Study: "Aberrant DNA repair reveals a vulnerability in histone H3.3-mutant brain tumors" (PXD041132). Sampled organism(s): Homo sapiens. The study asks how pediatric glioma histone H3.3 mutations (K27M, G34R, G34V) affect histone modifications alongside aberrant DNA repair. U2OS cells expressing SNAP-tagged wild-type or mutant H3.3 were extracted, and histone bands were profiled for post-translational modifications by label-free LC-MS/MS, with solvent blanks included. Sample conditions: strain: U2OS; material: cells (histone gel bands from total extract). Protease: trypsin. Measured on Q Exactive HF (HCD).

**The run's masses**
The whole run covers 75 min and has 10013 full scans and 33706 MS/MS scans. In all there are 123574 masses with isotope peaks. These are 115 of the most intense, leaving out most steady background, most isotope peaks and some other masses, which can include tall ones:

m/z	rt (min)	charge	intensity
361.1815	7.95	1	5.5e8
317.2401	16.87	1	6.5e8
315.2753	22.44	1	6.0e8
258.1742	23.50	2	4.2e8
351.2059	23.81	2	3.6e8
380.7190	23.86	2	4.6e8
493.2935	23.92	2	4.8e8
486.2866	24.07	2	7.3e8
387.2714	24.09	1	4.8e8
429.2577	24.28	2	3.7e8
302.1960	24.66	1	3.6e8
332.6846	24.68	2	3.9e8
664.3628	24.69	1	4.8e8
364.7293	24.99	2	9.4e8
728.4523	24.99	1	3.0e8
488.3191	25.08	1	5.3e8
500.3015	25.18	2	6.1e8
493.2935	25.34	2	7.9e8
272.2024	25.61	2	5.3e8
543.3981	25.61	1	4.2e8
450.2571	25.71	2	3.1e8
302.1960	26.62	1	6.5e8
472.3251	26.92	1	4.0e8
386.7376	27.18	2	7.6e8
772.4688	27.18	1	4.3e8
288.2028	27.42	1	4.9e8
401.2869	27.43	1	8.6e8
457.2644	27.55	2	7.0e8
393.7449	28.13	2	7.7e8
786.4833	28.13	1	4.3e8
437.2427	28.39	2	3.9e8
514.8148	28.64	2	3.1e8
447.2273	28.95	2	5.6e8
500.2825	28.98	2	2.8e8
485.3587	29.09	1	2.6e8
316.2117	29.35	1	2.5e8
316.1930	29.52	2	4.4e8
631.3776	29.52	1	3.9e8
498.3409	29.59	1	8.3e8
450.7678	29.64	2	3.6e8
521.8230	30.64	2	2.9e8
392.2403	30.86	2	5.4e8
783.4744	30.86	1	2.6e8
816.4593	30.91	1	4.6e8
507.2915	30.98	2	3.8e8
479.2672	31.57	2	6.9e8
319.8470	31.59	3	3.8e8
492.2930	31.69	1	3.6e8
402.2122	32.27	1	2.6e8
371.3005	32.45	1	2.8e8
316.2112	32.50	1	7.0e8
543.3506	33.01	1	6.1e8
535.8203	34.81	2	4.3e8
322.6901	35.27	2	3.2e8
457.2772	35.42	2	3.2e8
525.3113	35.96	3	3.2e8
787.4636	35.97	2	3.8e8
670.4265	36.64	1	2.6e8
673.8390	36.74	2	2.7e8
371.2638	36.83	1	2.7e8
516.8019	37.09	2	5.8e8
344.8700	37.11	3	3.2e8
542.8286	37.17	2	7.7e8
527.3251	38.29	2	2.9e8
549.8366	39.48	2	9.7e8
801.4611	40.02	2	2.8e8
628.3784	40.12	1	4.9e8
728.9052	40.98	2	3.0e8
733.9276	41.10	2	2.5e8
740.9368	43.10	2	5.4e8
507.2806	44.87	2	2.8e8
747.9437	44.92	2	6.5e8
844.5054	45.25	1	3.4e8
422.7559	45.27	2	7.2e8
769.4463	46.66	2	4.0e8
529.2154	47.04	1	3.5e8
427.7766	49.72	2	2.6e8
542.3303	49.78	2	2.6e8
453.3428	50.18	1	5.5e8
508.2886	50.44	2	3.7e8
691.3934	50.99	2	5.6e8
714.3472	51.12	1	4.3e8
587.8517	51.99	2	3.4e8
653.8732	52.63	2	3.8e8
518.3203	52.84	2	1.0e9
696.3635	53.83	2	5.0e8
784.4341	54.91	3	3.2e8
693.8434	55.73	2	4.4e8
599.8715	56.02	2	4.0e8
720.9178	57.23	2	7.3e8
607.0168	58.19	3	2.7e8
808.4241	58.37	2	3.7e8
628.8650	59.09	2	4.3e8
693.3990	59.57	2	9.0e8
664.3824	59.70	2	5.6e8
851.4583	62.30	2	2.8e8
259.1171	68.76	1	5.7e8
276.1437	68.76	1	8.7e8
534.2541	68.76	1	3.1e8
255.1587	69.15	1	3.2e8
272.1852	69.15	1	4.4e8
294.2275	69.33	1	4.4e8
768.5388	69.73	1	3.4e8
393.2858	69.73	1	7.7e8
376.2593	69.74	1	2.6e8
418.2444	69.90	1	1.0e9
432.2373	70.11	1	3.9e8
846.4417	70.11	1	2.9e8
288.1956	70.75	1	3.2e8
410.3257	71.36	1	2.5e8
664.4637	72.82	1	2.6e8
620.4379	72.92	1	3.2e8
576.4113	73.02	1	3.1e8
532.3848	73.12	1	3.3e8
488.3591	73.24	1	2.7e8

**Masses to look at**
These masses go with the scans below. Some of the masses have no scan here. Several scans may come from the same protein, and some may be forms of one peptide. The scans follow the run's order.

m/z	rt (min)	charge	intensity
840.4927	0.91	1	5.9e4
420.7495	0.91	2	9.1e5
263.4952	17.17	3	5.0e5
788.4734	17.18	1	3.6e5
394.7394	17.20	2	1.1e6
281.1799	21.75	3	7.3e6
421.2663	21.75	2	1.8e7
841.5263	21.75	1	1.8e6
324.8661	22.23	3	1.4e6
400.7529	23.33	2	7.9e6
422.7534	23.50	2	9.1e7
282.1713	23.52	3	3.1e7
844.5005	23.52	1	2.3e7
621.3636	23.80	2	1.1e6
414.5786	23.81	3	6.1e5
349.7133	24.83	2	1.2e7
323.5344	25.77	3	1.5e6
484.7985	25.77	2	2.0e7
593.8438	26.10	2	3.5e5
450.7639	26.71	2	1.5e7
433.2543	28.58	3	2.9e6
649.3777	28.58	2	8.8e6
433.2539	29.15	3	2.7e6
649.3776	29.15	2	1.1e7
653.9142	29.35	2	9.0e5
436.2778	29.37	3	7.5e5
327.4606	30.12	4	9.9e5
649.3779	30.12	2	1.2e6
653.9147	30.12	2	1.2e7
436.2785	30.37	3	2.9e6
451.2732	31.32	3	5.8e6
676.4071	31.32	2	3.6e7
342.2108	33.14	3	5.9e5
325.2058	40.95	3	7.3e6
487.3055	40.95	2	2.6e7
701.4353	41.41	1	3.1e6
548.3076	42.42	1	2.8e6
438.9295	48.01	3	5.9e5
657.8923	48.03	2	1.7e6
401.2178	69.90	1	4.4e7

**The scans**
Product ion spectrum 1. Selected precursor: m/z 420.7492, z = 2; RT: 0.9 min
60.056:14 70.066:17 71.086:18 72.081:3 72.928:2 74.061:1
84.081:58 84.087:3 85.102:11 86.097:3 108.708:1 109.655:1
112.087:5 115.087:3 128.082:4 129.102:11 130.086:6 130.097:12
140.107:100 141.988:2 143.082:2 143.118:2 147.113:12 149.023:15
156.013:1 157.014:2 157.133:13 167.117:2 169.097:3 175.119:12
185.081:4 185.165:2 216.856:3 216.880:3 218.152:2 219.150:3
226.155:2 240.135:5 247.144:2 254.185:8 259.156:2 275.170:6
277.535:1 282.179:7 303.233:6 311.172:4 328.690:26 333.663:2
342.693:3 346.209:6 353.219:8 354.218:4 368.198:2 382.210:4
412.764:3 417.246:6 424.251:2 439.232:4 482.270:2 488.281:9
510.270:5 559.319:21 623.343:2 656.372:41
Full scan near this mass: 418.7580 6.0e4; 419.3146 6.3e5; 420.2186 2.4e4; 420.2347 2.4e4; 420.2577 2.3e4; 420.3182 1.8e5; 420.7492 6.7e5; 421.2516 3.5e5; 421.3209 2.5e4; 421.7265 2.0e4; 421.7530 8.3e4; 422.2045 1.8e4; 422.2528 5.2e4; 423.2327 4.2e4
Fragment ions:
  147.113 y1 +K
  218.152 y2 +A
  275.170 y3 +G
  346.209 y4 +A
  417.246 y5 +A
  488.281 y6 +A
  559.319 y7 +A
  656.372 y8 +P
  328.690 y8^2
  282.179 b2 +K[+56.0262]P
  353.219 b3 +A
  424.251 b4 +A
  623.343 b7 +AAG
  129.102 y1-H2O
  130.086 y1-NH3
  157.133 a1
  254.185 a2
  240.135 int PAA
  311.172 int PAAA
  382.210 int PAAAA
  439.232 int PAAAAG
  70.066 immonium P
  84.081 immonium K-NH3
First choice: K[+56.0262]PAAAAGAK
ID confidence: highly likely, 85%
Other contenders: [+56.0262]-KPAAAAGAK (less likely, 5%)
From: Histone H1.4 (H1-4, P10412)

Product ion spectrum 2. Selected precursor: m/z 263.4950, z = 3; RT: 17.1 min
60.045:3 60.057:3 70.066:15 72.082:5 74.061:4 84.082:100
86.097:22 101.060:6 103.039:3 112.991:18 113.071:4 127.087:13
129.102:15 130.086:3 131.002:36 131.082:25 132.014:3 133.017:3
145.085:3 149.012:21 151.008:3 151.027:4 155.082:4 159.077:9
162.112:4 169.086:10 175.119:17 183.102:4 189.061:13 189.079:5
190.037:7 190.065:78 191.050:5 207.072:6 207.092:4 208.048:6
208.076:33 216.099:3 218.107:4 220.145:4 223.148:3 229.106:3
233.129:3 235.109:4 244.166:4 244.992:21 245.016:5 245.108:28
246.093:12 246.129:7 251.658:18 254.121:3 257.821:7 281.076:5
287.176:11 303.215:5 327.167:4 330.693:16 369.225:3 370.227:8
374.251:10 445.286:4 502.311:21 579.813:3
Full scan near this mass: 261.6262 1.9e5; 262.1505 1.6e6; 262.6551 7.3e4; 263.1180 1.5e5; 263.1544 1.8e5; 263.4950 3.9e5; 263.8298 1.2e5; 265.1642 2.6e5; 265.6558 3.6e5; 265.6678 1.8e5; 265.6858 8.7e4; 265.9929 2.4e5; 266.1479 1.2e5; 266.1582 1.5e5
Fragment ions:
  175.119 y1 +R
  303.215 y2 +K
  374.251 y3 +A
  445.286 y4 +A
  223.148 y4^2
  502.311 y5 +G
  251.658 y5^2
  330.693 y7^2 +SA
  327.167 b4-NH3
  257.821 parent-NH3^3
  60.045 immonium S
  84.082 immonium K-NH3
First choice: KSAGAAKR
ID confidence: almost certain, 99%
From: Histone H1.4 (H1-4, P10412)

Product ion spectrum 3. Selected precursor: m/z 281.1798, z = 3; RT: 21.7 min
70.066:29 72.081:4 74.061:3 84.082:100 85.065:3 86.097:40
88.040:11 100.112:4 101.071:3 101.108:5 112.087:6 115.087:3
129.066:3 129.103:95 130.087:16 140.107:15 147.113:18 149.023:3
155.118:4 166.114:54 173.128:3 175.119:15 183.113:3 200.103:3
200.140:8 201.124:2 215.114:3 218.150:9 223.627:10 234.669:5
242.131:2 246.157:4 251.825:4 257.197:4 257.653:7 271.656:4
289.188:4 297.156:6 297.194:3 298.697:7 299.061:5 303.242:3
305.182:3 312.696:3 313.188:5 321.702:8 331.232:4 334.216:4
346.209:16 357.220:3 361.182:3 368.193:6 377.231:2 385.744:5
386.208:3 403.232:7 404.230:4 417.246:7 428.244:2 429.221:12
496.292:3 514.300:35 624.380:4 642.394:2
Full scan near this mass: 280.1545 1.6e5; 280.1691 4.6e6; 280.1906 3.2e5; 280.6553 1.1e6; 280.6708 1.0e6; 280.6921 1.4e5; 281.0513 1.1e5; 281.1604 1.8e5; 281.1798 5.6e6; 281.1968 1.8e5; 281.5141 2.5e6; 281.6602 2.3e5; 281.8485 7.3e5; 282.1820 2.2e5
Fragment ions:
  147.113 y1 +K
  74.061 y1^2
  218.150 y2 +A
  289.188 y3 +A
  346.209 y4 +G
  417.246 y5 +A
  514.300 y6 +P
  257.653 y6^2
  642.394 y7 +K
  321.702 y7^2
  385.744 y8^2 +K
  200.140 b2 +AK
  624.380 b7
  312.696 b7^2
  129.103 y1-H2O
  130.087 y1-NH3
  201.124 y2-NH3
  313.188 y7-NH3^2
  377.231 y8-NH3^2
  183.113 b2-NH3
  200.103 int AGA
  297.156 int PAGA
  297.194 int KPA
  368.193 int PAGAA
  70.066 immonium P
  84.082 immonium K-NH3
  101.108 immonium K
First choice: AKKPAGAAK
ID confidence: almost certain, 99%
From: Histone H1.4 (H1-4, P10412)

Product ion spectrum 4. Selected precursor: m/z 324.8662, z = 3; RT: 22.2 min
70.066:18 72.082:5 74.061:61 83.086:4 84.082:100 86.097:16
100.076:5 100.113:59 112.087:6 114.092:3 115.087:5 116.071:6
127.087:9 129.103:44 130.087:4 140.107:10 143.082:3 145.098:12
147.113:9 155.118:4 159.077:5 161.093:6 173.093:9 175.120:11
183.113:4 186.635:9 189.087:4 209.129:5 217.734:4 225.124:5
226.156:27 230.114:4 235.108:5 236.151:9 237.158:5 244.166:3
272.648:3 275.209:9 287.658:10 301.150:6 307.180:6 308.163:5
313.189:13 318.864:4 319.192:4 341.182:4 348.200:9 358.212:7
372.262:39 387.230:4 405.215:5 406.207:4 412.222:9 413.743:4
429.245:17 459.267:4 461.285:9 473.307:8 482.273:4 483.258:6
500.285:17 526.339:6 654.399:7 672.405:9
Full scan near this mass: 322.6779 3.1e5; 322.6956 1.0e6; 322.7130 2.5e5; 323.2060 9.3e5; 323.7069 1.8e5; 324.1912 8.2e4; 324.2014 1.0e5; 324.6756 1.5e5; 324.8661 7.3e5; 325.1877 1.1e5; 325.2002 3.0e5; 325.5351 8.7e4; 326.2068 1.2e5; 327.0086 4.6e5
Fragment ions:
  147.113 y1 +K
  74.061 y1^2
  275.209 y2 +K
  372.262 y3 +P
  186.635 y3^2
  473.307 y4 +T
  237.158 y4^2
  672.405 y7 +GAA
  387.230 y8^2 +T
  358.212 b4
  429.245 b5 +A
  500.285 b6 +A
  413.743 b9^2 +TPK
  129.103 y1-H2O
  130.087 y1-NH3
  526.339 y5-H2O
  654.399 y7-H2O
  183.113 b2-NH3
  341.182 b4-NH3
  412.222 b5-NH3
  482.273 b6-H2O
  483.258 b6-NH3
  318.864 parent-H2O^3
  319.192 parent-NH3^3
  230.114 int ATG
  301.150 int ATGA
  70.066 immonium P
  84.082 immonium K-NH3
First choice: KATGAATPKK
ID confidence: almost certain, 99%
From: Histone H1.4 (H1-4, P10412)

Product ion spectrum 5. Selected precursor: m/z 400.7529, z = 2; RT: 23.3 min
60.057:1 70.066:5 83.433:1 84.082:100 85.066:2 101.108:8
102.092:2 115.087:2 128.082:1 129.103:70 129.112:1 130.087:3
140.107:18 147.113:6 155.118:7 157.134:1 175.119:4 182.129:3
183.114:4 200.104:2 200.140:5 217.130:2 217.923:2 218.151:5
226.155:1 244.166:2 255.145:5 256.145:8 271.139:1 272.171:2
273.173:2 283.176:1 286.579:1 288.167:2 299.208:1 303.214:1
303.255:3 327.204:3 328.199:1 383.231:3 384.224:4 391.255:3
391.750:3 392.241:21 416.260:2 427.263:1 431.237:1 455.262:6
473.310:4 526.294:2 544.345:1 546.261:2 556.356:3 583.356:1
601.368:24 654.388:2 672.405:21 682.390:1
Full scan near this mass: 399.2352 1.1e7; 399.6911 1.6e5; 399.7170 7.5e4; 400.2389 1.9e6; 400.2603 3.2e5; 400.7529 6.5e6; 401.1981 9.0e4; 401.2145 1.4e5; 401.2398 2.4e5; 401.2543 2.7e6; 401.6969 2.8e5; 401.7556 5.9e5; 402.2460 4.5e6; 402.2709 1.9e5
Fragment ions:
  147.113 y1 +K
  218.151 y2 +A
  473.310 y4 +AK[+56.0262]
  544.345 y5 +A
  601.368 y6 +G
  672.405 y7 +A
  200.140 b2 +KA
  328.199 b4 +GA
  583.356 b6 +AK[+56.0262]
  654.388 b7 +A
  129.103 y1-H2O
  130.087 y1-NH3
  182.129 b2-H2O
  183.114 b2-NH3
  283.176 b6-H2O^2
  101.108 a1
  391.750 parent-H2O^2
  392.241 parent-NH3^2
  200.104 int AGA
  271.139 int AGAA
  327.204 int AAK[+56.0262]
  384.224 int GAAK[+56.0262]
  84.082 immonium K-NH3
First choice: KAGAAK[+56.0262]AK
ID confidence: more likely than not, 75%
From: Histone H1.4 (H1-4, P10412) (or a close relative), if the peptide is right

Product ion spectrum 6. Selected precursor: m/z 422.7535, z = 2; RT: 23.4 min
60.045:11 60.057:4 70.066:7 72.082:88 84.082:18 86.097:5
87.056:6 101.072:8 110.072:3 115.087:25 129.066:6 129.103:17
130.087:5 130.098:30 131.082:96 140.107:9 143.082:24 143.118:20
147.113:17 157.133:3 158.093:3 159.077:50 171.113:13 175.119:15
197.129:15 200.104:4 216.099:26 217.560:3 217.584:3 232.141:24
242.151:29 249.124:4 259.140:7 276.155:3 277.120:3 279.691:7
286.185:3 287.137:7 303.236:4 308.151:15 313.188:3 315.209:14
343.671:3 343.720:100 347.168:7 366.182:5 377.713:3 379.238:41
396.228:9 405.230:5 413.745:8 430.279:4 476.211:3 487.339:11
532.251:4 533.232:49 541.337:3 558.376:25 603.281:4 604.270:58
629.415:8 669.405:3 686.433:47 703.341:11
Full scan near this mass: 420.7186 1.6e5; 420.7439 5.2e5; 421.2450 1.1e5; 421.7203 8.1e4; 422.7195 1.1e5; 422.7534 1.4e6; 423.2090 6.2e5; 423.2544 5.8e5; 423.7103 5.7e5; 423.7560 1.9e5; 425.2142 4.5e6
Fragment ions:
  147.113 y1 +K
  487.339 y3 +K[+56.0262]R
  558.376 y4 +A
  279.691 y4^2
  629.415 y5 +A
  315.209 y5^2
  686.433 y6 +G
  343.720 y6^2
  379.238 y7^2 +A
  159.077 b2 +SA
  216.099 b3 +G
  287.137 b4 +A
  129.103 y1-H2O
  130.087 y1-NH3
  286.185 y2-NH3
  669.405 y6-NH3
  60.045 a1
  131.082 a2
  259.140 a4
  413.745 parent-H2O^2
  101.072 int AG-CO
  115.087 int AA-CO
  129.066 int AG
  143.082 int AA
  200.104 int AGA
  84.082 immonium K-NH3
First choice: SAGAAK[+56.0262]RK
ID confidence: highly likely, 90%
From: Histone H1.4 (H1-4, P10412)

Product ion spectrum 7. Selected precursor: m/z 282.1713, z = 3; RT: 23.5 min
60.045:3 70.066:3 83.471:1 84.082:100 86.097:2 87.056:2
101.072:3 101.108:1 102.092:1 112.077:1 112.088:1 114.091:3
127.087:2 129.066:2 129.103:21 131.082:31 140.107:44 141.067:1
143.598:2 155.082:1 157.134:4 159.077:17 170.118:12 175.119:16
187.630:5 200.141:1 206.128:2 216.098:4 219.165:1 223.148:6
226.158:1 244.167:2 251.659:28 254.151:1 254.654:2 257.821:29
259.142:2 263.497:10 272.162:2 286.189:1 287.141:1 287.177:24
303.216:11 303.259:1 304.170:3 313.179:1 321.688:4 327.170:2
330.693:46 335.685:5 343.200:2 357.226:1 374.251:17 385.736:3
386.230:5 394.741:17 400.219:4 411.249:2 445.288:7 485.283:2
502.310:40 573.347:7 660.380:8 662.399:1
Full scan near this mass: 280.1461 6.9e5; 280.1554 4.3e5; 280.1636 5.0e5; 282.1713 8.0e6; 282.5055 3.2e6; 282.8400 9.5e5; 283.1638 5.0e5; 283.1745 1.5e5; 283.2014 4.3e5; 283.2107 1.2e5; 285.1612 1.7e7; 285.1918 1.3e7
Against scan 2, the neutral mass is about 56.03 Da heavier. Recurring here: that scan's y1, y2, y3, y4, y4^2, y5, y5^2 and y7^2.
Fragment ions:
  175.119 y1 +R
  303.216 y2 +K
  374.251 y3 +A
  187.630 y3^2
  445.288 y4 +A
  223.148 y4^2
  502.310 y5 +G
  251.659 y5^2
  573.347 y6 +A
  287.177 y6^2
  660.380 y7 +S
  330.693 y7^2
  272.162 b2 +K[+56.0262]S
  343.200 b3 +A
  400.219 b4 +G
  286.189 y2-NH3
  143.598 y2-NH3^2
  357.226 y3-NH3
  485.283 y5-NH3
  321.688 y7-H2O^2
  254.151 b2-H2O
  157.134 a1
  244.167 a2
  101.072 int AG-CO
  129.066 int AG
  131.082 int SA-CO
  141.067 int SA-H2O
  159.077 int SA
  200.141 int AK
  216.098 int SAG
  60.045 immonium S
  84.082 immonium K-NH3
  101.108 immonium K
  112.088 immonium R-NH3
First choice: K[+56.0262]SAGAAKR
ID confidence: more likely than not, 80%
Other contenders: [+56.0262]-KSAGAAKR (less likely, 10%)
From: Histone H1.4 (H1-4, P10412)

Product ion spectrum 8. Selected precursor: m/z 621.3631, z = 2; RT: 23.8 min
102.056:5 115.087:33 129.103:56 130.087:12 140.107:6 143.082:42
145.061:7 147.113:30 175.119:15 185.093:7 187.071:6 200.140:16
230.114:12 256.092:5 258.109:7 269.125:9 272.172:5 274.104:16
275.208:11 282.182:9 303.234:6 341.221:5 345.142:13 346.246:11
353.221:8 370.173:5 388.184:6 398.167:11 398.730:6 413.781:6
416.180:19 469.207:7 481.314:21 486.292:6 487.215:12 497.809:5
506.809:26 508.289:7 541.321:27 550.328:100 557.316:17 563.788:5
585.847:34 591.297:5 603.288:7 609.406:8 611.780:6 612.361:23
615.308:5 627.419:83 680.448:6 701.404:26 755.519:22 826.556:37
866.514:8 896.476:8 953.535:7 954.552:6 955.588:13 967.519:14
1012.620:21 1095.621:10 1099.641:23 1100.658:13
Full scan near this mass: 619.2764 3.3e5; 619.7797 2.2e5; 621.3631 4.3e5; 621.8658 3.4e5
Fragment ions:
  147.113 y1 +K
  275.208 y2 +K
  346.246 y3 +A
  627.419 y5 +PK[+56.0262]
  755.519 y6 +K
  826.556 y7 +A
  413.781 y7^2
  955.588 y8 +E
  1012.620 y9 +G
  506.809 y9^2
  1099.641 y10 +S
  550.328 y10^2
  585.847 y11^2 +A
  143.082 b2 +AA
  230.114 b3 +S
  416.180 b5 +GE
  487.215 b6 +A
  615.308 b7 +K
  896.476 b9 +PK[+56.0262]
  967.519 b10 +A
  1095.621 b11 +K
  129.103 y1-H2O
  130.087 y1-NH3
  497.809 y9-H2O^2
  541.321 y10-H2O^2
  269.125 b4-H2O
  398.167 b5-H2O
  469.207 b6-H2O
  115.087 a2
  388.184 a5
  612.361 parent-H2O^2
  145.061 int SG
  187.071 int GE
  200.140 int AK
  256.092 int SGE-H2O
  258.109 int GEA
  274.104 int SGE
  282.182 int PK[+56.0262]
  345.142 int ASGE
  353.221 int PK[+56.0262]A
  481.314 int AKPK[+56.0262]
  102.056 immonium E
First choice: AASGEAKPK[+56.0262]AKK
ID confidence: highly likely, 85%
From: Histone H1.4 (H1-4, P10412) (or a close relative)

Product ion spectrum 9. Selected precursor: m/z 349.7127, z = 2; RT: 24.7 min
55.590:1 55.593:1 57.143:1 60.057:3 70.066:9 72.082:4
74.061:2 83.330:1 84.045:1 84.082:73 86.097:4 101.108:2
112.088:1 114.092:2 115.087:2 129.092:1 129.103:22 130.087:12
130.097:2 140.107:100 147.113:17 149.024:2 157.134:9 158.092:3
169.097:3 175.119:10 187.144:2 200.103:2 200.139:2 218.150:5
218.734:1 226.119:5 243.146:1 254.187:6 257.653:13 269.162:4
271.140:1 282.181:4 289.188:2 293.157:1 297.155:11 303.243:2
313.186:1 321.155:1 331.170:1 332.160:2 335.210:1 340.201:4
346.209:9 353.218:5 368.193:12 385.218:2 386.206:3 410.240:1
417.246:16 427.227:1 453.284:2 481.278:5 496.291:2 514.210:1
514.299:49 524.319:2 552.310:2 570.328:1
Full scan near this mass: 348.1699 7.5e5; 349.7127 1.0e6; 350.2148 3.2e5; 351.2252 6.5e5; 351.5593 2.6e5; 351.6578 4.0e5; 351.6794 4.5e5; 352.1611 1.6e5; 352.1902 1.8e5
Compared with scan 3, the neutral mass is about 143.11 Da lighter. Recurring here: that scan's y1, y2, y3, y4, y5, y6 and y6^2. Moved by the same mass: that scan's b7 to 481.278 (b5 here).
Fragment ions:
  147.113 y1 +K
  218.150 y2 +A
  289.188 y3 +A
  346.209 y4 +G
  417.246 y5 +A
  514.299 y6 +P
  257.653 y6^2
  282.181 b2 +K[+56.0262]P
  353.218 b3 +A
  410.240 b4 +G
  481.278 b5 +A
  552.310 b6 +A
  129.103 y1-H2O
  130.087 y1-NH3
  200.139 y2-H2O
  335.210 b3-H2O
  157.134 a1
  254.187 a2
  453.284 a5
  524.319 a6
  200.103 int AGA
  226.119 int PAG
  271.140 int AGAA
  297.155 int PAGA
  368.193 int PAGAA
  70.066 immonium P
  84.082 immonium K-NH3
  101.108 immonium K
First choice: K[+56.0262]PAGAAK
ID confidence: about even, 55%
Other contenders: [+56.0262]-KPAGAAK (less likely, 35%)
From: Histone H1.4 (H1-4, P10412) (or a close relative)

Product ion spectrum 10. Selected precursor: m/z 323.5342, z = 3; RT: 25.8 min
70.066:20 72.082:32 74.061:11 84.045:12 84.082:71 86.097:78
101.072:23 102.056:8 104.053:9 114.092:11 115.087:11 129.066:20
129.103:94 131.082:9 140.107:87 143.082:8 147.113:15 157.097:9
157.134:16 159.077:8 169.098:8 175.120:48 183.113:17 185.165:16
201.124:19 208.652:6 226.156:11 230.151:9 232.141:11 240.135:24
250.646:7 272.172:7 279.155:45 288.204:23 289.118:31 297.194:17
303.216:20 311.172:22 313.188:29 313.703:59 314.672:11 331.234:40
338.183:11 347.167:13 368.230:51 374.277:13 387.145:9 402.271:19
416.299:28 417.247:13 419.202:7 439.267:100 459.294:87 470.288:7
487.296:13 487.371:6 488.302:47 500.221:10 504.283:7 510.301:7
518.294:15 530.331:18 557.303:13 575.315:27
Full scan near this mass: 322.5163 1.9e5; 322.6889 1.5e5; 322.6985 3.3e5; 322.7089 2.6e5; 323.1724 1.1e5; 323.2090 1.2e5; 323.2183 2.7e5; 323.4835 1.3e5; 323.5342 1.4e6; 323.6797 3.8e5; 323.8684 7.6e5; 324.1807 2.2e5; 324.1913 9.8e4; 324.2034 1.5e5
Fragment ions:
  147.113 y1 +K
  74.061 y1^2
  331.234 y2 +K[+56.0262]
  402.271 y3 +A
  459.294 y4 +G
  230.151 y4^2
  530.331 y5 +A
  226.156 b2 +KP
  297.194 b3 +A
  368.230 b4 +A
  439.267 b5 +A
  510.301 b6 +A
  129.103 y1-H2O
  311.172 b8-NH3^2
  240.135 int PAA
  313.188 int GAK[+56.0262]
  70.066 immonium P
  84.082 immonium K-NH3
First choice: KPAAAAGAK[+56.0262]K
ID confidence: highly likely, 85%
From: Histone H1.4 (H1-4, P10412)

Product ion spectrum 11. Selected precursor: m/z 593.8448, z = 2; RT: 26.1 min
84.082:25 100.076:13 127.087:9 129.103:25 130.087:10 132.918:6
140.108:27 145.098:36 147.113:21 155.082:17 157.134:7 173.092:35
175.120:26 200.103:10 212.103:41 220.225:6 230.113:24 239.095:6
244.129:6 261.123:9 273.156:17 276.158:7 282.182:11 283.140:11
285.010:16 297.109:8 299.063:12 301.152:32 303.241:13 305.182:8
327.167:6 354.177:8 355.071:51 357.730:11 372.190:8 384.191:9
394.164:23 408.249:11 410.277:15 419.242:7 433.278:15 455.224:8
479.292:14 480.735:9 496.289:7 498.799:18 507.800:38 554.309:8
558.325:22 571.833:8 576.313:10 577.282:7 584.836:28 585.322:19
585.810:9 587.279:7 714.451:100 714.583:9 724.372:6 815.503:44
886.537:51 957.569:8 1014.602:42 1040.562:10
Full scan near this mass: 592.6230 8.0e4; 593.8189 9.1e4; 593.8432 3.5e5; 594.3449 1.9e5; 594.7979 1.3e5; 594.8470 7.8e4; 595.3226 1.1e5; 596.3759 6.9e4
Fragment ions:
  147.113 y1 +K
  305.182 y3 +SA
  433.278 y4 +K
  714.451 y6 +PK[+56.0262]
  357.730 y6^2
  815.503 y7 +T
  408.249 y7^2
  886.537 y8 +A
  957.569 y9 +A
  479.292 y9^2
  1014.602 y10 +G
  507.800 y10^2
  558.325 y11^2 +T
  173.092 b2 +AT
  230.113 b3 +G
  301.152 b4 +A
  372.190 b5 +A
  1040.562 b11
  129.103 y1-H2O
  130.087 y1-NH3
  498.799 y10-H2O^2
  155.082 b2-H2O
  212.103 b3-H2O
  283.140 b4-H2O
  354.177 b5-H2O
  455.224 b6-H2O
  145.098 a2
  273.156 a4
  584.836 parent-H2O^2
  585.322 parent-NH3^2
  200.103 int GAA
  244.129 int AAT
  282.182 int PK[+56.0262]
  410.277 int PK[+56.0262]K
  84.082 immonium K-NH3
First choice: ATGAATPK[+56.0262]KSAK
ID confidence: highly likely, 90%
From: Histone H1.4 (H1-4, P10412)

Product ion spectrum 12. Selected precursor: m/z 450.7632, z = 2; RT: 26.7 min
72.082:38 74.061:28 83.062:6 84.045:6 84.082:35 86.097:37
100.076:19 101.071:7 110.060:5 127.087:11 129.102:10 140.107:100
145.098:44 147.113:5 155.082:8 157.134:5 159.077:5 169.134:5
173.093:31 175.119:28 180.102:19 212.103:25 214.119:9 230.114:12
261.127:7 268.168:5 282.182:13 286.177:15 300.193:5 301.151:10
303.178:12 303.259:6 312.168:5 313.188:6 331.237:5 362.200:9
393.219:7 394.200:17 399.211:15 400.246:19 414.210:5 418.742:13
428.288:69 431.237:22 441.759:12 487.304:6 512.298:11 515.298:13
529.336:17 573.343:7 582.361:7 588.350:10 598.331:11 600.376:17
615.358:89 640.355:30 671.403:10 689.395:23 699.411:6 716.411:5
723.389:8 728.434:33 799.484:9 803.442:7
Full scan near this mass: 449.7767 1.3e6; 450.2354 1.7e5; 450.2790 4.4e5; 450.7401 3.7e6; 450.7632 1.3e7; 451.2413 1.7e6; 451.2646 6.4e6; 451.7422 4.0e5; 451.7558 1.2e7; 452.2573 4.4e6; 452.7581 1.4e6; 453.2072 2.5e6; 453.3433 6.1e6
Relative to scan 11, this peptide measures about 286.16 Da lighter. Recurring here: scan 11's b2, b3, b4 and y1. Moved by the same mass: scan 11's y6 to 428.288 (y3 here), y7 to 529.336 (y4 here), y8 to 600.376 (y5 here), y9 to 671.403 (y6 here), y10 to 728.434 (y7 here).
Fragment ions:
  147.113 y1 +K
  331.237 y2 +K[+56.0262]
  428.288 y3 +P
  529.336 y4 +T
  600.376 y5 +A
  671.403 y6 +A
  728.434 y7 +G
  173.093 b2 +AT
  230.114 b3 +G
  301.151 b4 +A
  129.102 y1-H2O
  582.361 y5-H2O
  155.082 b2-H2O
  212.103 b3-H2O
  145.098 a2
  441.759 parent-H2O^2
  74.061 immonium T
  84.082 immonium K-NH3
First choice: ATGAATPK[+56.0262]K
ID confidence: highly likely, 90%
From: Histone H1.4 (H1-4, P10412)

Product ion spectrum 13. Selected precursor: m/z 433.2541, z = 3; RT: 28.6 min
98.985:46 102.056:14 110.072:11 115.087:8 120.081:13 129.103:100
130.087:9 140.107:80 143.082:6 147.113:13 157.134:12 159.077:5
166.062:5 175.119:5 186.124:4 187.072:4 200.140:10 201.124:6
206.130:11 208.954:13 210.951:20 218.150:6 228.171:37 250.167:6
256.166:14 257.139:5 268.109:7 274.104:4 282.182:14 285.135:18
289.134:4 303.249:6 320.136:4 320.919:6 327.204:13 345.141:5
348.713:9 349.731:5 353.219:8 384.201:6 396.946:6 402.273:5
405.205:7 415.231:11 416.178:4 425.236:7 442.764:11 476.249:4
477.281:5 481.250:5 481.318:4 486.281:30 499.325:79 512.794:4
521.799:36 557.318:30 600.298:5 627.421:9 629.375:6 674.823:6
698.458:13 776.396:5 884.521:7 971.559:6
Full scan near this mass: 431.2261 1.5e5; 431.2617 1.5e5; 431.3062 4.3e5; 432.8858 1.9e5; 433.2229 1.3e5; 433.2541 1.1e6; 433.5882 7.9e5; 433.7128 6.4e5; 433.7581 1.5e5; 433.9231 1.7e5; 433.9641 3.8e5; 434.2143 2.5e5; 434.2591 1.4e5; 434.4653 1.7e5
Fragment ions:
  147.113 y1 +K
  218.150 y2 +A
  402.273 y3 +K[+56.0262]
  499.325 y4 +P
  250.167 y4^2
  627.421 y5 +K
  698.458 y6 +A
  349.731 y6^2
  884.521 y8 +GE
  442.764 y8^2
  971.559 y9 +S
  486.281 y9^2
  521.799 y10^2 +A
  557.318 y11^2 +A
  256.166 b2 +K[+56.0262]A
  327.204 b3 +A
  600.298 b6 +SGE
  129.103 y1-H2O
  130.087 y1-NH3
  200.140 y2-H2O
  201.124 y2-NH3
  512.794 y10-H2O^2
  157.134 a1
  228.171 a2
  115.087 int AA-CO
  143.082 int AA
  159.077 int AS
  187.072 int GE
  274.104 int SGE
  282.182 int PK[+56.0262]
  345.141 int ASGE
  353.219 int PK[+56.0262]A
  102.056 immonium E
First choice: K[+56.0262]AASGEAKPK[+56.0262]AK
ID confidence: highly likely, 85%
From: Histone H1.4 (H1-4, P10412) (or a close relative)

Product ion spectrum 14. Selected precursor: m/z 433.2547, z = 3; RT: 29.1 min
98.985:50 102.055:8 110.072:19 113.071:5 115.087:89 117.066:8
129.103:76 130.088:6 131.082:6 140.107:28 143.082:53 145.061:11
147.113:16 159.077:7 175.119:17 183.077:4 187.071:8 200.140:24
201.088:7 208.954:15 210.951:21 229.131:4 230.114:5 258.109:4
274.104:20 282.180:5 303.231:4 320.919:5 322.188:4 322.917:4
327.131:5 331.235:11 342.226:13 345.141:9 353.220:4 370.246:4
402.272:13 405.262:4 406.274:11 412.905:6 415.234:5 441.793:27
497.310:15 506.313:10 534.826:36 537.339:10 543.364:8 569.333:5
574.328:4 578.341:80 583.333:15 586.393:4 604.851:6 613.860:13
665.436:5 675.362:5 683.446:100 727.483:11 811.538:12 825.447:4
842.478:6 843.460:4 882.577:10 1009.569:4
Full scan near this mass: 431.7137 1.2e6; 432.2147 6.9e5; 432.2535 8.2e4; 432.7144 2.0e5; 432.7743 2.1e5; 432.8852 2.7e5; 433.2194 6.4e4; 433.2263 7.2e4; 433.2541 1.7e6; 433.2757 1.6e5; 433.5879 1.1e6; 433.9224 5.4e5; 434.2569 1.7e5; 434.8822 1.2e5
Relative to scan 8, the neutral mass is about 56.03 Da heavier. The peaks in common include scan 8's b2, b3 and y1. Moved by the same mass: scan 8's y2 to 331.235, y3 to 402.272, y5 to 683.446, y6 to 811.538, y7 to 882.577.
Fragment ions:
  147.113 y1 +K
  331.235 y2 +K[+56.0262]
  402.272 y3 +A
  586.393 y4 +K[+56.0262]
  683.446 y5 +P
  342.226 y5^2
  811.538 y6 +K
  406.274 y6^2
  882.577 y7 +A
  441.793 y7^2
  506.313 y8^2 +E
  534.826 y9^2 +G
  578.341 y10^2 +S
  613.860 y11^2 +A
  143.082 b2 +AA
  230.114 b3 +S
  129.103 y1-H2O
  130.088 y1-NH3
  497.310 y8-H2O^2
  569.333 y10-H2O^2
  604.851 y11-H2O^2
  115.087 a2
  117.066 int SG-CO
  131.082 int AS-CO
  145.061 int SG
  159.077 int AS
  183.077 int EA-H2O
  187.071 int GE
  200.140 int AK
  201.088 int EA
  258.109 int GEA
  274.104 int SGE
  282.180 int PK[+56.0262]
  345.141 int ASGE
  353.220 int PK[+56.0262]A
  537.339 int PK[+56.0262]AK[+56.0262]
  102.055 immonium E
First choice: AASGEAKPK[+56.0262]AK[+56.0262]K
ID confidence: highly likely, 90%
From: Histone H1.4 (H1-4, P10412) (or a close relative)

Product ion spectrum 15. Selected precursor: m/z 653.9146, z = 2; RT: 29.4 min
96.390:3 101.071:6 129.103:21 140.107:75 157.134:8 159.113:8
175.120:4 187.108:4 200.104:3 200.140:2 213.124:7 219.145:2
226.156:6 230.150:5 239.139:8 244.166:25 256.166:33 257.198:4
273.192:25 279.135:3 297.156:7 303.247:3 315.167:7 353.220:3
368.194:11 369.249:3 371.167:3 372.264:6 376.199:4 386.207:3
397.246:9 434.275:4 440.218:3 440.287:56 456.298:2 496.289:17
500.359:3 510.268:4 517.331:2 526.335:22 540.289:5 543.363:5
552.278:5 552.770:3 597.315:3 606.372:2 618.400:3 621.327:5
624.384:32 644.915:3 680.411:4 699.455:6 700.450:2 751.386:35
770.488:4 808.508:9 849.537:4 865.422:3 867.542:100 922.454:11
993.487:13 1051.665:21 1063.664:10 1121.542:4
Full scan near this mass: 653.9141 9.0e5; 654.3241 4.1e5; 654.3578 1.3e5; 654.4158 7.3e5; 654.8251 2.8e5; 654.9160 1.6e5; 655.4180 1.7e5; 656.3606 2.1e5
Fragment ions:
  244.166 y2 +PK
  372.264 y3 +K
  500.359 y4 +K
  699.455 y7 +GAA
  770.488 y8 +A
  867.542 y9 +P
  434.275 y9^2
  1051.665 y10 +K[+56.0262]
  526.335 y10^2
  618.400 y11^2 +K[+56.0262]
  256.166 b2 +AK[+56.0262]
  440.287 b3 +K[+56.0262]
  1063.664 b10
  129.103 y1-H2O
  226.156 y2-H2O
  239.139 b2-NH3
  644.915 parent-H2O^2
  200.104 int AGA
  200.140 int AK
  257.198 int KK
  297.156 int PAGA
  353.220 int K[+56.0262]PA
  368.194 int PAGAA
  369.249 int K[+56.0262]K[+56.0262]
  496.289 int PAGAAK
First choice: AK[+56.0262]K[+56.0262]PAGAAKKPK
ID confidence: highly likely, 90%
From: Histone H1.4 (H1-4, P10412)

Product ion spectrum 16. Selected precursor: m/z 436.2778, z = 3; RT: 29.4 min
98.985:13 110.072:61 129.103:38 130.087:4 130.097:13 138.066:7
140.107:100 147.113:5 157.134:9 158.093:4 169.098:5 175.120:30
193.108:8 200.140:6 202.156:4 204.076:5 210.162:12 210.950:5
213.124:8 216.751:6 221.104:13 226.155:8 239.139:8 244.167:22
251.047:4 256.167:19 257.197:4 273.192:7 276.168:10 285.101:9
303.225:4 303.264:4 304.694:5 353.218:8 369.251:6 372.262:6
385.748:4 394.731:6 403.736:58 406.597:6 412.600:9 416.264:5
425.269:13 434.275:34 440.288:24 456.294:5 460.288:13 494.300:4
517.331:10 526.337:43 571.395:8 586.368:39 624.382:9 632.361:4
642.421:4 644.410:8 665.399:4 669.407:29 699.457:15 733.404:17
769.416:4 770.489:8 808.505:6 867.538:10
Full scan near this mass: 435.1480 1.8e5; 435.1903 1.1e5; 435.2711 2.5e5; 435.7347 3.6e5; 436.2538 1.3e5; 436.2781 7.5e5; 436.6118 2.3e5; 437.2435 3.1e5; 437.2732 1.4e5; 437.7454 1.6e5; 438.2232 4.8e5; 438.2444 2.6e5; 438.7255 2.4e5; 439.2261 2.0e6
Same neutral mass as scan 15, at another charge and at about the same time. The peaks in common include that scan's b3, y2, y3, y7, y8, y9, y9^2 and y10^2.
Fragment ions:
  147.113 y1 +K
  244.167 y2 +P
  372.262 y3 +K
  571.395 y5 +AK
  699.457 y7 +GA
  770.489 y8 +A
  385.748 y8^2
  867.538 y9 +P
  434.275 y9^2
  526.337 y10^2 +K[+56.0262]
  412.600 y11^3 +K[+56.0262]
  256.167 b2 +AK[+56.0262]
  440.288 b3 +K[+56.0262]
  304.694 b5^2 +PA
  665.399 b6 +G
  129.103 y1-H2O
  130.087 y1-NH3
  226.155 y2-H2O
  239.139 b2-NH3
  353.218 int K[+56.0262]PA
First choice: AK[+56.0262]K[+56.0262]PAGAAKKPK
ID confidence: highly likely, 85%
From: Histone H1.4 (H1-4, P10412)

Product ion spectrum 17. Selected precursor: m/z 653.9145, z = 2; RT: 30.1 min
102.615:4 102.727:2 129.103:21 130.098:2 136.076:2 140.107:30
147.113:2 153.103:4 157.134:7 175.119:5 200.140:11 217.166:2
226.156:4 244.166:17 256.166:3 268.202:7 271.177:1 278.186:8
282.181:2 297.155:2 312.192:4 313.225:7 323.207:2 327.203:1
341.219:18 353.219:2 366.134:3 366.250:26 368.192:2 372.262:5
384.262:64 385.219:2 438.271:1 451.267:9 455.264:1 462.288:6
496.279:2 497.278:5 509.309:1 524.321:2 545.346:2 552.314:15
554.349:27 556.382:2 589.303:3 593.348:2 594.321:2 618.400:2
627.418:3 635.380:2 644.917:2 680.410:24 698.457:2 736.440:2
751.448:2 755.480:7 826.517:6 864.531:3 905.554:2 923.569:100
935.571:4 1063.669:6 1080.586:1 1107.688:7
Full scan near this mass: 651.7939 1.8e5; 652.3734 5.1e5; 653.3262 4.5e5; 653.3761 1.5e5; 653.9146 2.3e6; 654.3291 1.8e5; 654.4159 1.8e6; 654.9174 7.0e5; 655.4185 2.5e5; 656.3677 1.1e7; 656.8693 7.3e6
Same precursor as scan 15. A modification may sit on another residue here, which would move the fragments between the two sites. Shared peaks include that scan's b10, y2, y3 and y11^2.
Fragment ions:
  147.113 y1 +K
  244.166 y2 +P
  372.262 y3 +K
  556.382 y4 +K[+56.0262]
  627.418 y5 +A
  698.457 y6 +A
  755.480 y7 +G
  826.517 y8 +A
  923.569 y9 +P
  462.288 y9^2
  1107.688 y10 +K[+56.0262]
  554.349 y10^2
  618.400 y11^2 +K
  200.140 b2 +AK
  384.262 b3 +K[+56.0262]
  680.410 b7
  751.448 b8 +A
  935.571 b9 +K[+56.0262]
  1063.669 b10 +K
  129.103 y1-H2O
  226.156 y2-H2O
  341.219 y6-NH3^2
  366.250 b3-H2O
  256.166 int AK[+56.0262]
  282.181 int K[+56.0262]P
  297.155 int PAGA
  313.225 int KK[+56.0262]
  327.203 int AAK[+56.0262]
  353.219 int K[+56.0262]PA
  368.192 int PAGAA
  552.314 int PAGAAK[+56.0262]
First choice: AKK[+56.0262]PAGAAK[+56.0262]KPK
ID confidence: highly likely, 90%
From: Histone H1.4 (H1-4, P10412)

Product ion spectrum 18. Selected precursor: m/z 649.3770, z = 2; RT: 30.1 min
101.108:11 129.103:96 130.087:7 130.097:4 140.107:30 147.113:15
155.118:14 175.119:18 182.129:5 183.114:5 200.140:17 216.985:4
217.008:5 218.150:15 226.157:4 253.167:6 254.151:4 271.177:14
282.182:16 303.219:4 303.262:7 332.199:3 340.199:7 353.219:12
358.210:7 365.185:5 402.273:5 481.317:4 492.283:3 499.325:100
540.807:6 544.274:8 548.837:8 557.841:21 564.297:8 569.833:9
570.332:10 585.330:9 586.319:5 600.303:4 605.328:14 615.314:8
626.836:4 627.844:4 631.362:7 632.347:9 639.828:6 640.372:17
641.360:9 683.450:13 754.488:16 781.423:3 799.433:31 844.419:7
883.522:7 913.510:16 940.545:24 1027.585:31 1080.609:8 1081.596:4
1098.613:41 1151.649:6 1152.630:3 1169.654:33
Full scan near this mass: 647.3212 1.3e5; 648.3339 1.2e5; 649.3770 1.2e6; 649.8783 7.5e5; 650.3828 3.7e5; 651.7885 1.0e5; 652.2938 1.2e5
The same neutral mass as scan 13, in a different charge state, but 2 min later. A modification may sit on another residue here, which would move the fragments between the two sites. Recurring here: that scan's y1, y2, y3 and y4.
Fragment ions:
  147.113 y1 +K
  218.150 y2 +A
  402.273 y3 +K[+56.0262]
  499.325 y4 +P
  683.450 y5 +K[+56.0262]
  754.488 y6 +A
  883.522 y7 +E
  940.545 y8 +G
  1027.585 y9 +S
  1098.613 y10 +A
  1169.654 y11 +A
  585.330 y11^2
  200.140 b2 +KA
  271.177 b3 +A
  358.210 b4 +S
  544.274 b6 +GE
  615.314 b7 +A
  799.433 b8 +K[+56.0262]
  1080.609 b10 +PK[+56.0262]
  540.807 b10^2
  1151.649 b11 +A
  129.103 y1-H2O
  130.087 y1-NH3
  481.317 y4-H2O
  1081.596 y10-NH3
  1152.630 y11-NH3
  182.129 b2-H2O
  183.114 b2-NH3
  253.167 b3-H2O
  254.151 b3-NH3
  340.199 b4-H2O
  781.423 b8-H2O
  101.108 a1
  640.372 parent-H2O^2
  282.182 int K[+56.0262]P
  353.219 int AK[+56.0262]P
First choice: KAASGEAK[+56.0262]PK[+56.0262]AK
ID confidence: highly likely, 90%
From: Histone H1.4 (H1-4, P10412) (or a close relative)

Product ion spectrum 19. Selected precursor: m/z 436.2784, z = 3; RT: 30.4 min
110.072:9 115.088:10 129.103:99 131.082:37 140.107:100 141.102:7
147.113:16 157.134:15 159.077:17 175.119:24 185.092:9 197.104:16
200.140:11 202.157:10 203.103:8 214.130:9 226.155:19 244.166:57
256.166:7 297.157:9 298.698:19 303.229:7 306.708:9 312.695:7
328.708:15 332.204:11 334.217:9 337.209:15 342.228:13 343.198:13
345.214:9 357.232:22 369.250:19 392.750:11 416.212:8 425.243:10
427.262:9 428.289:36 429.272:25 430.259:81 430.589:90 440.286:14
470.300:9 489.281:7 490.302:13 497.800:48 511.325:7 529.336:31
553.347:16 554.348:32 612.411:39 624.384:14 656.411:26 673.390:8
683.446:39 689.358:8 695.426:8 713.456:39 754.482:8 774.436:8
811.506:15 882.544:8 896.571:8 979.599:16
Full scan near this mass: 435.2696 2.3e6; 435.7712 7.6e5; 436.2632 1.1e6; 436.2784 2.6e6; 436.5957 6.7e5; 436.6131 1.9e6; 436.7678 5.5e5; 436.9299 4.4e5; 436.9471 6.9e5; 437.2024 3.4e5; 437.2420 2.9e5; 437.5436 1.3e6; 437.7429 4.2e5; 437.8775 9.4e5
The same neutral mass as scan 17, in a different charge state and at about the same time. A modification may sit on another residue here, which would move the fragments between the two sites. Recurring here: scan 17's b2, y1, y2 and y10^2.
Fragment ions:
  147.113 y1 +K
  244.166 y2 +P
  428.289 y3 +K[+56.0262]
  612.411 y4 +K[+56.0262]
  306.708 y4^2
  683.446 y5 +A
  342.228 y5^2
  754.482 y6 +A
  811.506 y7 +G
  882.544 y8 +A
  979.599 y9 +P
  490.302 y9^2
  554.348 y10^2 +K
  200.140 b2 +AK
  553.347 b6
  624.384 b7 +A
  312.695 b7^2
  695.426 b8 +A
  129.103 y1-H2O
  226.155 y2-H2O
  297.157 int PAGA
  440.286 int AK[+56.0262]K[+56.0262]
  511.325 int AAK[+56.0262]K[+56.0262]
First choice: AKKPAGAAK[+56.0262]K[+56.0262]PK
ID confidence: highly likely, 90%
From: Histone H1.4 (H1-4, P10412)

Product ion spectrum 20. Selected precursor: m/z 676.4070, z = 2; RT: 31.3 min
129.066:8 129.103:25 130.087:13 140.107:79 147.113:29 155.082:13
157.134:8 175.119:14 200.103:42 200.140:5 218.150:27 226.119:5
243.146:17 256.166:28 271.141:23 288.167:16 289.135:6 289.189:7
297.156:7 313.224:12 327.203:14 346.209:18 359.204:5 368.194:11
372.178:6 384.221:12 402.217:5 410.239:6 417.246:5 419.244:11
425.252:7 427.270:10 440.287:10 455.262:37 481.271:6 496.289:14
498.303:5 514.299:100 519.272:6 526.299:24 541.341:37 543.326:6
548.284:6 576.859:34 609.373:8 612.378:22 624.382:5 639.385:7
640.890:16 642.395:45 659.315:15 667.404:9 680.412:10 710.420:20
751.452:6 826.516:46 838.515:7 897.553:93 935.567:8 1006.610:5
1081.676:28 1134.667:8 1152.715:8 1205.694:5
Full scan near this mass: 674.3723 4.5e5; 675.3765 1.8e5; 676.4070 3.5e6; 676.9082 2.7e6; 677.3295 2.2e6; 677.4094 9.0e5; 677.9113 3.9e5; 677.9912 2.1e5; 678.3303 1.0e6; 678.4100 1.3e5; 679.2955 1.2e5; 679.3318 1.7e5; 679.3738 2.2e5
Compared with scan 3, the neutral mass is about 510.28 Da heavier. The peaks in common include scan 3's y1, y2, y3, y4, y5, y6 and y7. Moved by the same mass, divided by the ion's charge: scan 3's b2 to 710.420 (b7 here), b7 to 1134.667 (b12 here), y8^2 to 640.890 (y13^2 here).
Fragment ions:
  147.113 y1 +K
  218.150 y2 +A
  289.189 y3 +A
  346.209 y4 +G
  417.246 y5 +A
  514.299 y6 +P
  642.395 y7 +K
  826.516 y8 +K[+56.0262]
  897.553 y9 +A
  1081.676 y10 +K[+56.0262]
  541.341 y10^2
  1152.715 y11 +A
  576.859 y11^2
  612.378 y12^2 +A
  640.890 y13^2 +G
  129.066 b2 +AG
  200.103 b3 +A
  271.141 b4 +A
  455.262 b5 +K[+56.0262]
  526.299 b6 +A
  710.420 b7 +K[+56.0262]
  838.515 b8 +K
  935.567 b9 +P
  1006.610 b10 +A
  1134.667 b12 +GA
  1205.694 b13 +A
  129.103 y1-H2O
  130.087 y1-NH3
  200.140 y2-H2O
  243.146 a4
  427.270 a5
  498.303 a6
  667.404 parent-H2O^2
  226.119 int PAG
  256.166 int AK[+56.0262]
  297.156 int PAGA
  313.224 int K[+56.0262]K
  327.203 int AAK[+56.0262]
  368.194 int PAGAA
  440.287 int K[+56.0262]AK[+56.0262]
First choice: AGAAK[+56.0262]AK[+56.0262]KPAGAAK
ID confidence: highly likely, 90%
From: Histone H1.4 (H1-4, P10412)

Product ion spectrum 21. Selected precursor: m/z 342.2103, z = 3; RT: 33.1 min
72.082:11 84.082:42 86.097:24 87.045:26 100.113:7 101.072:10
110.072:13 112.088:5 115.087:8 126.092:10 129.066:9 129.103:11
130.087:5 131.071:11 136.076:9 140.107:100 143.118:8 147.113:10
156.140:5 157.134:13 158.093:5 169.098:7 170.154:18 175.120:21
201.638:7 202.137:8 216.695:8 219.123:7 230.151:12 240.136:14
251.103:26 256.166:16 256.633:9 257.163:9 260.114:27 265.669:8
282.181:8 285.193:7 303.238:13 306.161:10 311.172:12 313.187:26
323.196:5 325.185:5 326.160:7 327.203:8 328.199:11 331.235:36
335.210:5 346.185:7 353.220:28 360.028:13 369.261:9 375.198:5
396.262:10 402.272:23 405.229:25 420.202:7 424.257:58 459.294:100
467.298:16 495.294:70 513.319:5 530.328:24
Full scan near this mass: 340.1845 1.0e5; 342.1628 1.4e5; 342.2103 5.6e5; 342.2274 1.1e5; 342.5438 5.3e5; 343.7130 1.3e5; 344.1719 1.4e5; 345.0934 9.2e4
Relative to scan 10, the neutral mass is about 56.03 Da heavier. Recurring here: scan 10's y1, y2, y3, y4, y4^2 and y5. Moved by the same mass: scan 10's b2 to 282.181, b3 to 353.220, b4 to 424.257, b5 to 495.294.
Fragment ions:
  147.113 y1 +K
  331.235 y2 +K[+56.0262]
  402.272 y3 +A
  201.638 y3^2
  459.294 y4 +G
  230.151 y4^2
  530.328 y5 +A
  265.669 y5^2
  282.181 b2 +K[+56.0262]P
  353.220 b3 +A
  424.257 b4 +A
  495.294 b5 +A
  129.103 y1-H2O
  130.087 y1-NH3
  335.210 b3-H2O
  157.134 a1
  396.262 a4
  467.298 a5
  240.136 int PAA
  311.172 int PAAA
  313.187 int GAK[+56.0262]
  84.082 immonium K-NH3
First choice: K[+56.0262]PAAAAGAK[+56.0262]K
ID confidence: more likely than not, 75%
Other contenders: [+56.0262]-KPAAAAGAK[+56.0262]K (less likely, 15%)
From: Histone H1.4 (H1-4, P10412)

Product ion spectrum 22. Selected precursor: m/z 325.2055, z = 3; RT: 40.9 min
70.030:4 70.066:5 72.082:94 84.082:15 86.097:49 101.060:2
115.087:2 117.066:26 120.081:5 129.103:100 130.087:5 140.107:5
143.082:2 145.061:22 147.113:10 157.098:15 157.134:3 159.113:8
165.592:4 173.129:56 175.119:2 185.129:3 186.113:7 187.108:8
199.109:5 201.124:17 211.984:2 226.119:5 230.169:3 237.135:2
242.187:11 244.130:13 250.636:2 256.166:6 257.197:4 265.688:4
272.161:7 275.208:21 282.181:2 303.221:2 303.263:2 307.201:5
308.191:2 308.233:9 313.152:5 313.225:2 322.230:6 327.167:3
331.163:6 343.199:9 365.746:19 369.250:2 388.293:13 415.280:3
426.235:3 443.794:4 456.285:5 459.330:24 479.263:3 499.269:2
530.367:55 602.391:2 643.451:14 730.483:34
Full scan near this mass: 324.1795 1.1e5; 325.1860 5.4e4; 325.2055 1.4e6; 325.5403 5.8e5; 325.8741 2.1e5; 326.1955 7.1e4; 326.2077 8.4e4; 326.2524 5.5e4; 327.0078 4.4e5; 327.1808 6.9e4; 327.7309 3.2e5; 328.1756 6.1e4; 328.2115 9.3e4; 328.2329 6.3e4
Fragment ions:
  147.113 y1 +K
  275.208 y2 +K
  388.293 y3 +L
  459.330 y4 +A
  230.169 y4^2
  530.367 y5 +A
  265.688 y5^2
  643.451 y6 +L
  322.230 y6^2
  730.483 y7 +S
  365.746 y7^2
  415.280 y8^2 +V
  443.794 y9^2 +G
  145.061 b2 +SG
  244.130 b3 +V
  331.163 b4 +S
  129.103 y1-H2O
  130.087 y1-NH3
  257.197 y2-H2O
  226.119 b3-H2O
  313.152 b4-H2O
  426.235 b5-H2O
  117.066 a2
  115.087 int AA-CO
  143.082 int AA
  157.098 int GV
  157.134 int LA-CO
  159.113 int VS-CO
  173.129 int SL-CO
  185.129 int LA
  187.108 int VS
  201.124 int SL
  242.187 int LK
  256.166 int LAA
  272.161 int SLA
  313.225 int ALK
  343.199 int SLAA
  369.250 int LAAL
  72.082 immonium V
  84.082 immonium K-NH3
  86.097 immonium L/I
First choice: SGVSLAALKK
ID confidence: almost certain, 99%
From: Histone H1.4 (H1-4, P10412) (or a close relative)

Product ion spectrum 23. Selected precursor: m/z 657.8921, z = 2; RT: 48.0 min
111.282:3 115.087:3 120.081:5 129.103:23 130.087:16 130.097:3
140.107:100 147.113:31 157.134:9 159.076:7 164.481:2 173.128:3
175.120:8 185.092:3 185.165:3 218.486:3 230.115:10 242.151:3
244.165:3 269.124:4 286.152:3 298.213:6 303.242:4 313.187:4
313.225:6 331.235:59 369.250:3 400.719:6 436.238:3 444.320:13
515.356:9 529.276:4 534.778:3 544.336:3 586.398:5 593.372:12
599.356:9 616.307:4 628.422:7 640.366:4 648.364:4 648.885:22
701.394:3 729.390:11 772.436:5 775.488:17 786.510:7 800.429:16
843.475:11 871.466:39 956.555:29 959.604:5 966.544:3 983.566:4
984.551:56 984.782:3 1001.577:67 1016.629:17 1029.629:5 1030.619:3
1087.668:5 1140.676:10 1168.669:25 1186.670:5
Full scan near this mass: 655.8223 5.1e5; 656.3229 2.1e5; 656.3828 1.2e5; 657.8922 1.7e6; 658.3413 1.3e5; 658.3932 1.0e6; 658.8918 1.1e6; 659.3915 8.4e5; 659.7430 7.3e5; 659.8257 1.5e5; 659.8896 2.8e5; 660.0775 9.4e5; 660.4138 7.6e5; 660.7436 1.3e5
Fragment ions:
  147.113 y1 +K
  331.235 y2 +K[+56.0262]
  444.320 y3 +L
  515.356 y4 +A
  586.398 y5 +A
  786.510 y7 +SL
  1029.629 y10 +SGV
  593.372 y11^2 +R
  286.152 b2 +ER
  529.276 b5 +SGV
  616.307 b6 +S
  729.390 b7 +L
  800.429 b8 +A
  400.719 b8^2
  871.466 b9 +A
  436.238 b9^2
  984.551 b10 +L
  1168.669 b11 +K[+56.0262]
  129.103 y1-H2O
  130.087 y1-NH3
  313.225 y2-H2O
  269.124 b2-NH3
  966.544 b10-H2O
  701.394 a7
  772.436 a8
  843.475 a9
  956.555 a10
  1140.676 a11
  648.885 parent-H2O^2
  298.213 int LK[+56.0262]
  369.250 int ALK[+56.0262]
First choice: ERSGVSLAALK[+56.0262]K
ID confidence: highly likely, 90%
From: Histone H1.4 (H1-4, P10412) (or a close relative)

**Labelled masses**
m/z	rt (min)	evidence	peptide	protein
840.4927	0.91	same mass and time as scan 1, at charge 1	K[+56.0262]PAAAAGAK (site uncertain)	H1-4
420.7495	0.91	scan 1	K[+56.0262]PAAAAGAK (site uncertain)	H1-4
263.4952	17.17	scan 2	KSAGAAKR	H1-4
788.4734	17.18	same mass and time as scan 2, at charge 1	KSAGAAKR	H1-4
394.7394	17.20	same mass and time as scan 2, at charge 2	KSAGAAKR	H1-4
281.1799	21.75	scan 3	AKKPAGAAK	H1-4
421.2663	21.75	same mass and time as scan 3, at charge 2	AKKPAGAAK	H1-4
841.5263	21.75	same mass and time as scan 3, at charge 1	AKKPAGAAK	H1-4
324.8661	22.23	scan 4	KATGAATPKK	H1-4
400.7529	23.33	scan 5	KAGAAK[+56.0262]AK (uncertain)	H1-4 (or a close relative), if the peptide is right
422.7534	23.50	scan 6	SAGAAK[+56.0262]RK	H1-4
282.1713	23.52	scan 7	K[+56.0262]SAGAAKR (site uncertain)	H1-4
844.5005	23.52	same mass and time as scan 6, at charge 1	SAGAAK[+56.0262]RK	H1-4
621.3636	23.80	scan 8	AASGEAKPK[+56.0262]AKK	H1-4 (or a close relative)
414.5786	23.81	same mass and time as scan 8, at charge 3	AASGEAKPK[+56.0262]AKK	H1-4 (or a close relative)
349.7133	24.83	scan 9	K[+56.0262]PAGAAK (site uncertain)	H1-4 (or a close relative)
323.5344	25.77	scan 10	KPAAAAGAK[+56.0262]K	H1-4
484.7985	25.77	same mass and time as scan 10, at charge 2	KPAAAAGAK[+56.0262]K	H1-4
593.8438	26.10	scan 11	ATGAATPK[+56.0262]KSAK	H1-4
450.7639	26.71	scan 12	ATGAATPK[+56.0262]K	H1-4
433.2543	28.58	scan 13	K[+56.0262]AASGEAKPK[+56.0262]AK	H1-4 (or a close relative)
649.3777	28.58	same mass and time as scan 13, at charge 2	K[+56.0262]AASGEAKPK[+56.0262]AK	H1-4 (or a close relative)
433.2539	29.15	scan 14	AASGEAKPK[+56.0262]AK[+56.0262]K	H1-4 (or a close relative)
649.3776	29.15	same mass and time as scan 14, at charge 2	AASGEAKPK[+56.0262]AK[+56.0262]K	H1-4 (or a close relative)
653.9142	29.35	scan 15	AK[+56.0262]K[+56.0262]PAGAAKKPK	H1-4
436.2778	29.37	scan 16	AK[+56.0262]K[+56.0262]PAGAAKKPK	H1-4
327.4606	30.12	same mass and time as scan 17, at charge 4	AKK[+56.0262]PAGAAK[+56.0262]KPK	H1-4
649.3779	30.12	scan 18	KAASGEAK[+56.0262]PK[+56.0262]AK	H1-4 (or a close relative)
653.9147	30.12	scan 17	AKK[+56.0262]PAGAAK[+56.0262]KPK	H1-4
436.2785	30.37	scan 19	AKKPAGAAK[+56.0262]K[+56.0262]PK	H1-4
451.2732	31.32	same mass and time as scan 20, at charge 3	AGAAK[+56.0262]AK[+56.0262]KPAGAAK	H1-4
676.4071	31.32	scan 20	AGAAK[+56.0262]AK[+56.0262]KPAGAAK	H1-4
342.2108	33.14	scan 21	K[+56.0262]PAAAAGAK[+56.0262]K (site uncertain)	H1-4
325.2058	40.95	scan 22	SGVSLAALKK	H1-4 (or a close relative)
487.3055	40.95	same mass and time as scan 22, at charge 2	SGVSLAALKK	H1-4 (or a close relative)
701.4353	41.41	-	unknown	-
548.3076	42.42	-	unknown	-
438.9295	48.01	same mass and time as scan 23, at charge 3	ERSGVSLAALK[+56.0262]K	H1-4 (or a close relative)
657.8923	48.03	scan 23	ERSGVSLAALK[+56.0262]K	H1-4 (or a close relative)
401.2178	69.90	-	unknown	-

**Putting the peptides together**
- Scans 1, 2, 3, 4, 6, 7, 8, 9, 10, 11, 12, 13, 14, 15, 16, 17, 18, 19, 20, 21, 22 and 23: 15 peptides of Histone H1.4 (H1-4, P10412). These scans cover residues 26-34, 53-64, 110-152 and 160-169 of its 219 residues. 5 of the peptides could also come from a close relative. Scan 5 may belong here too.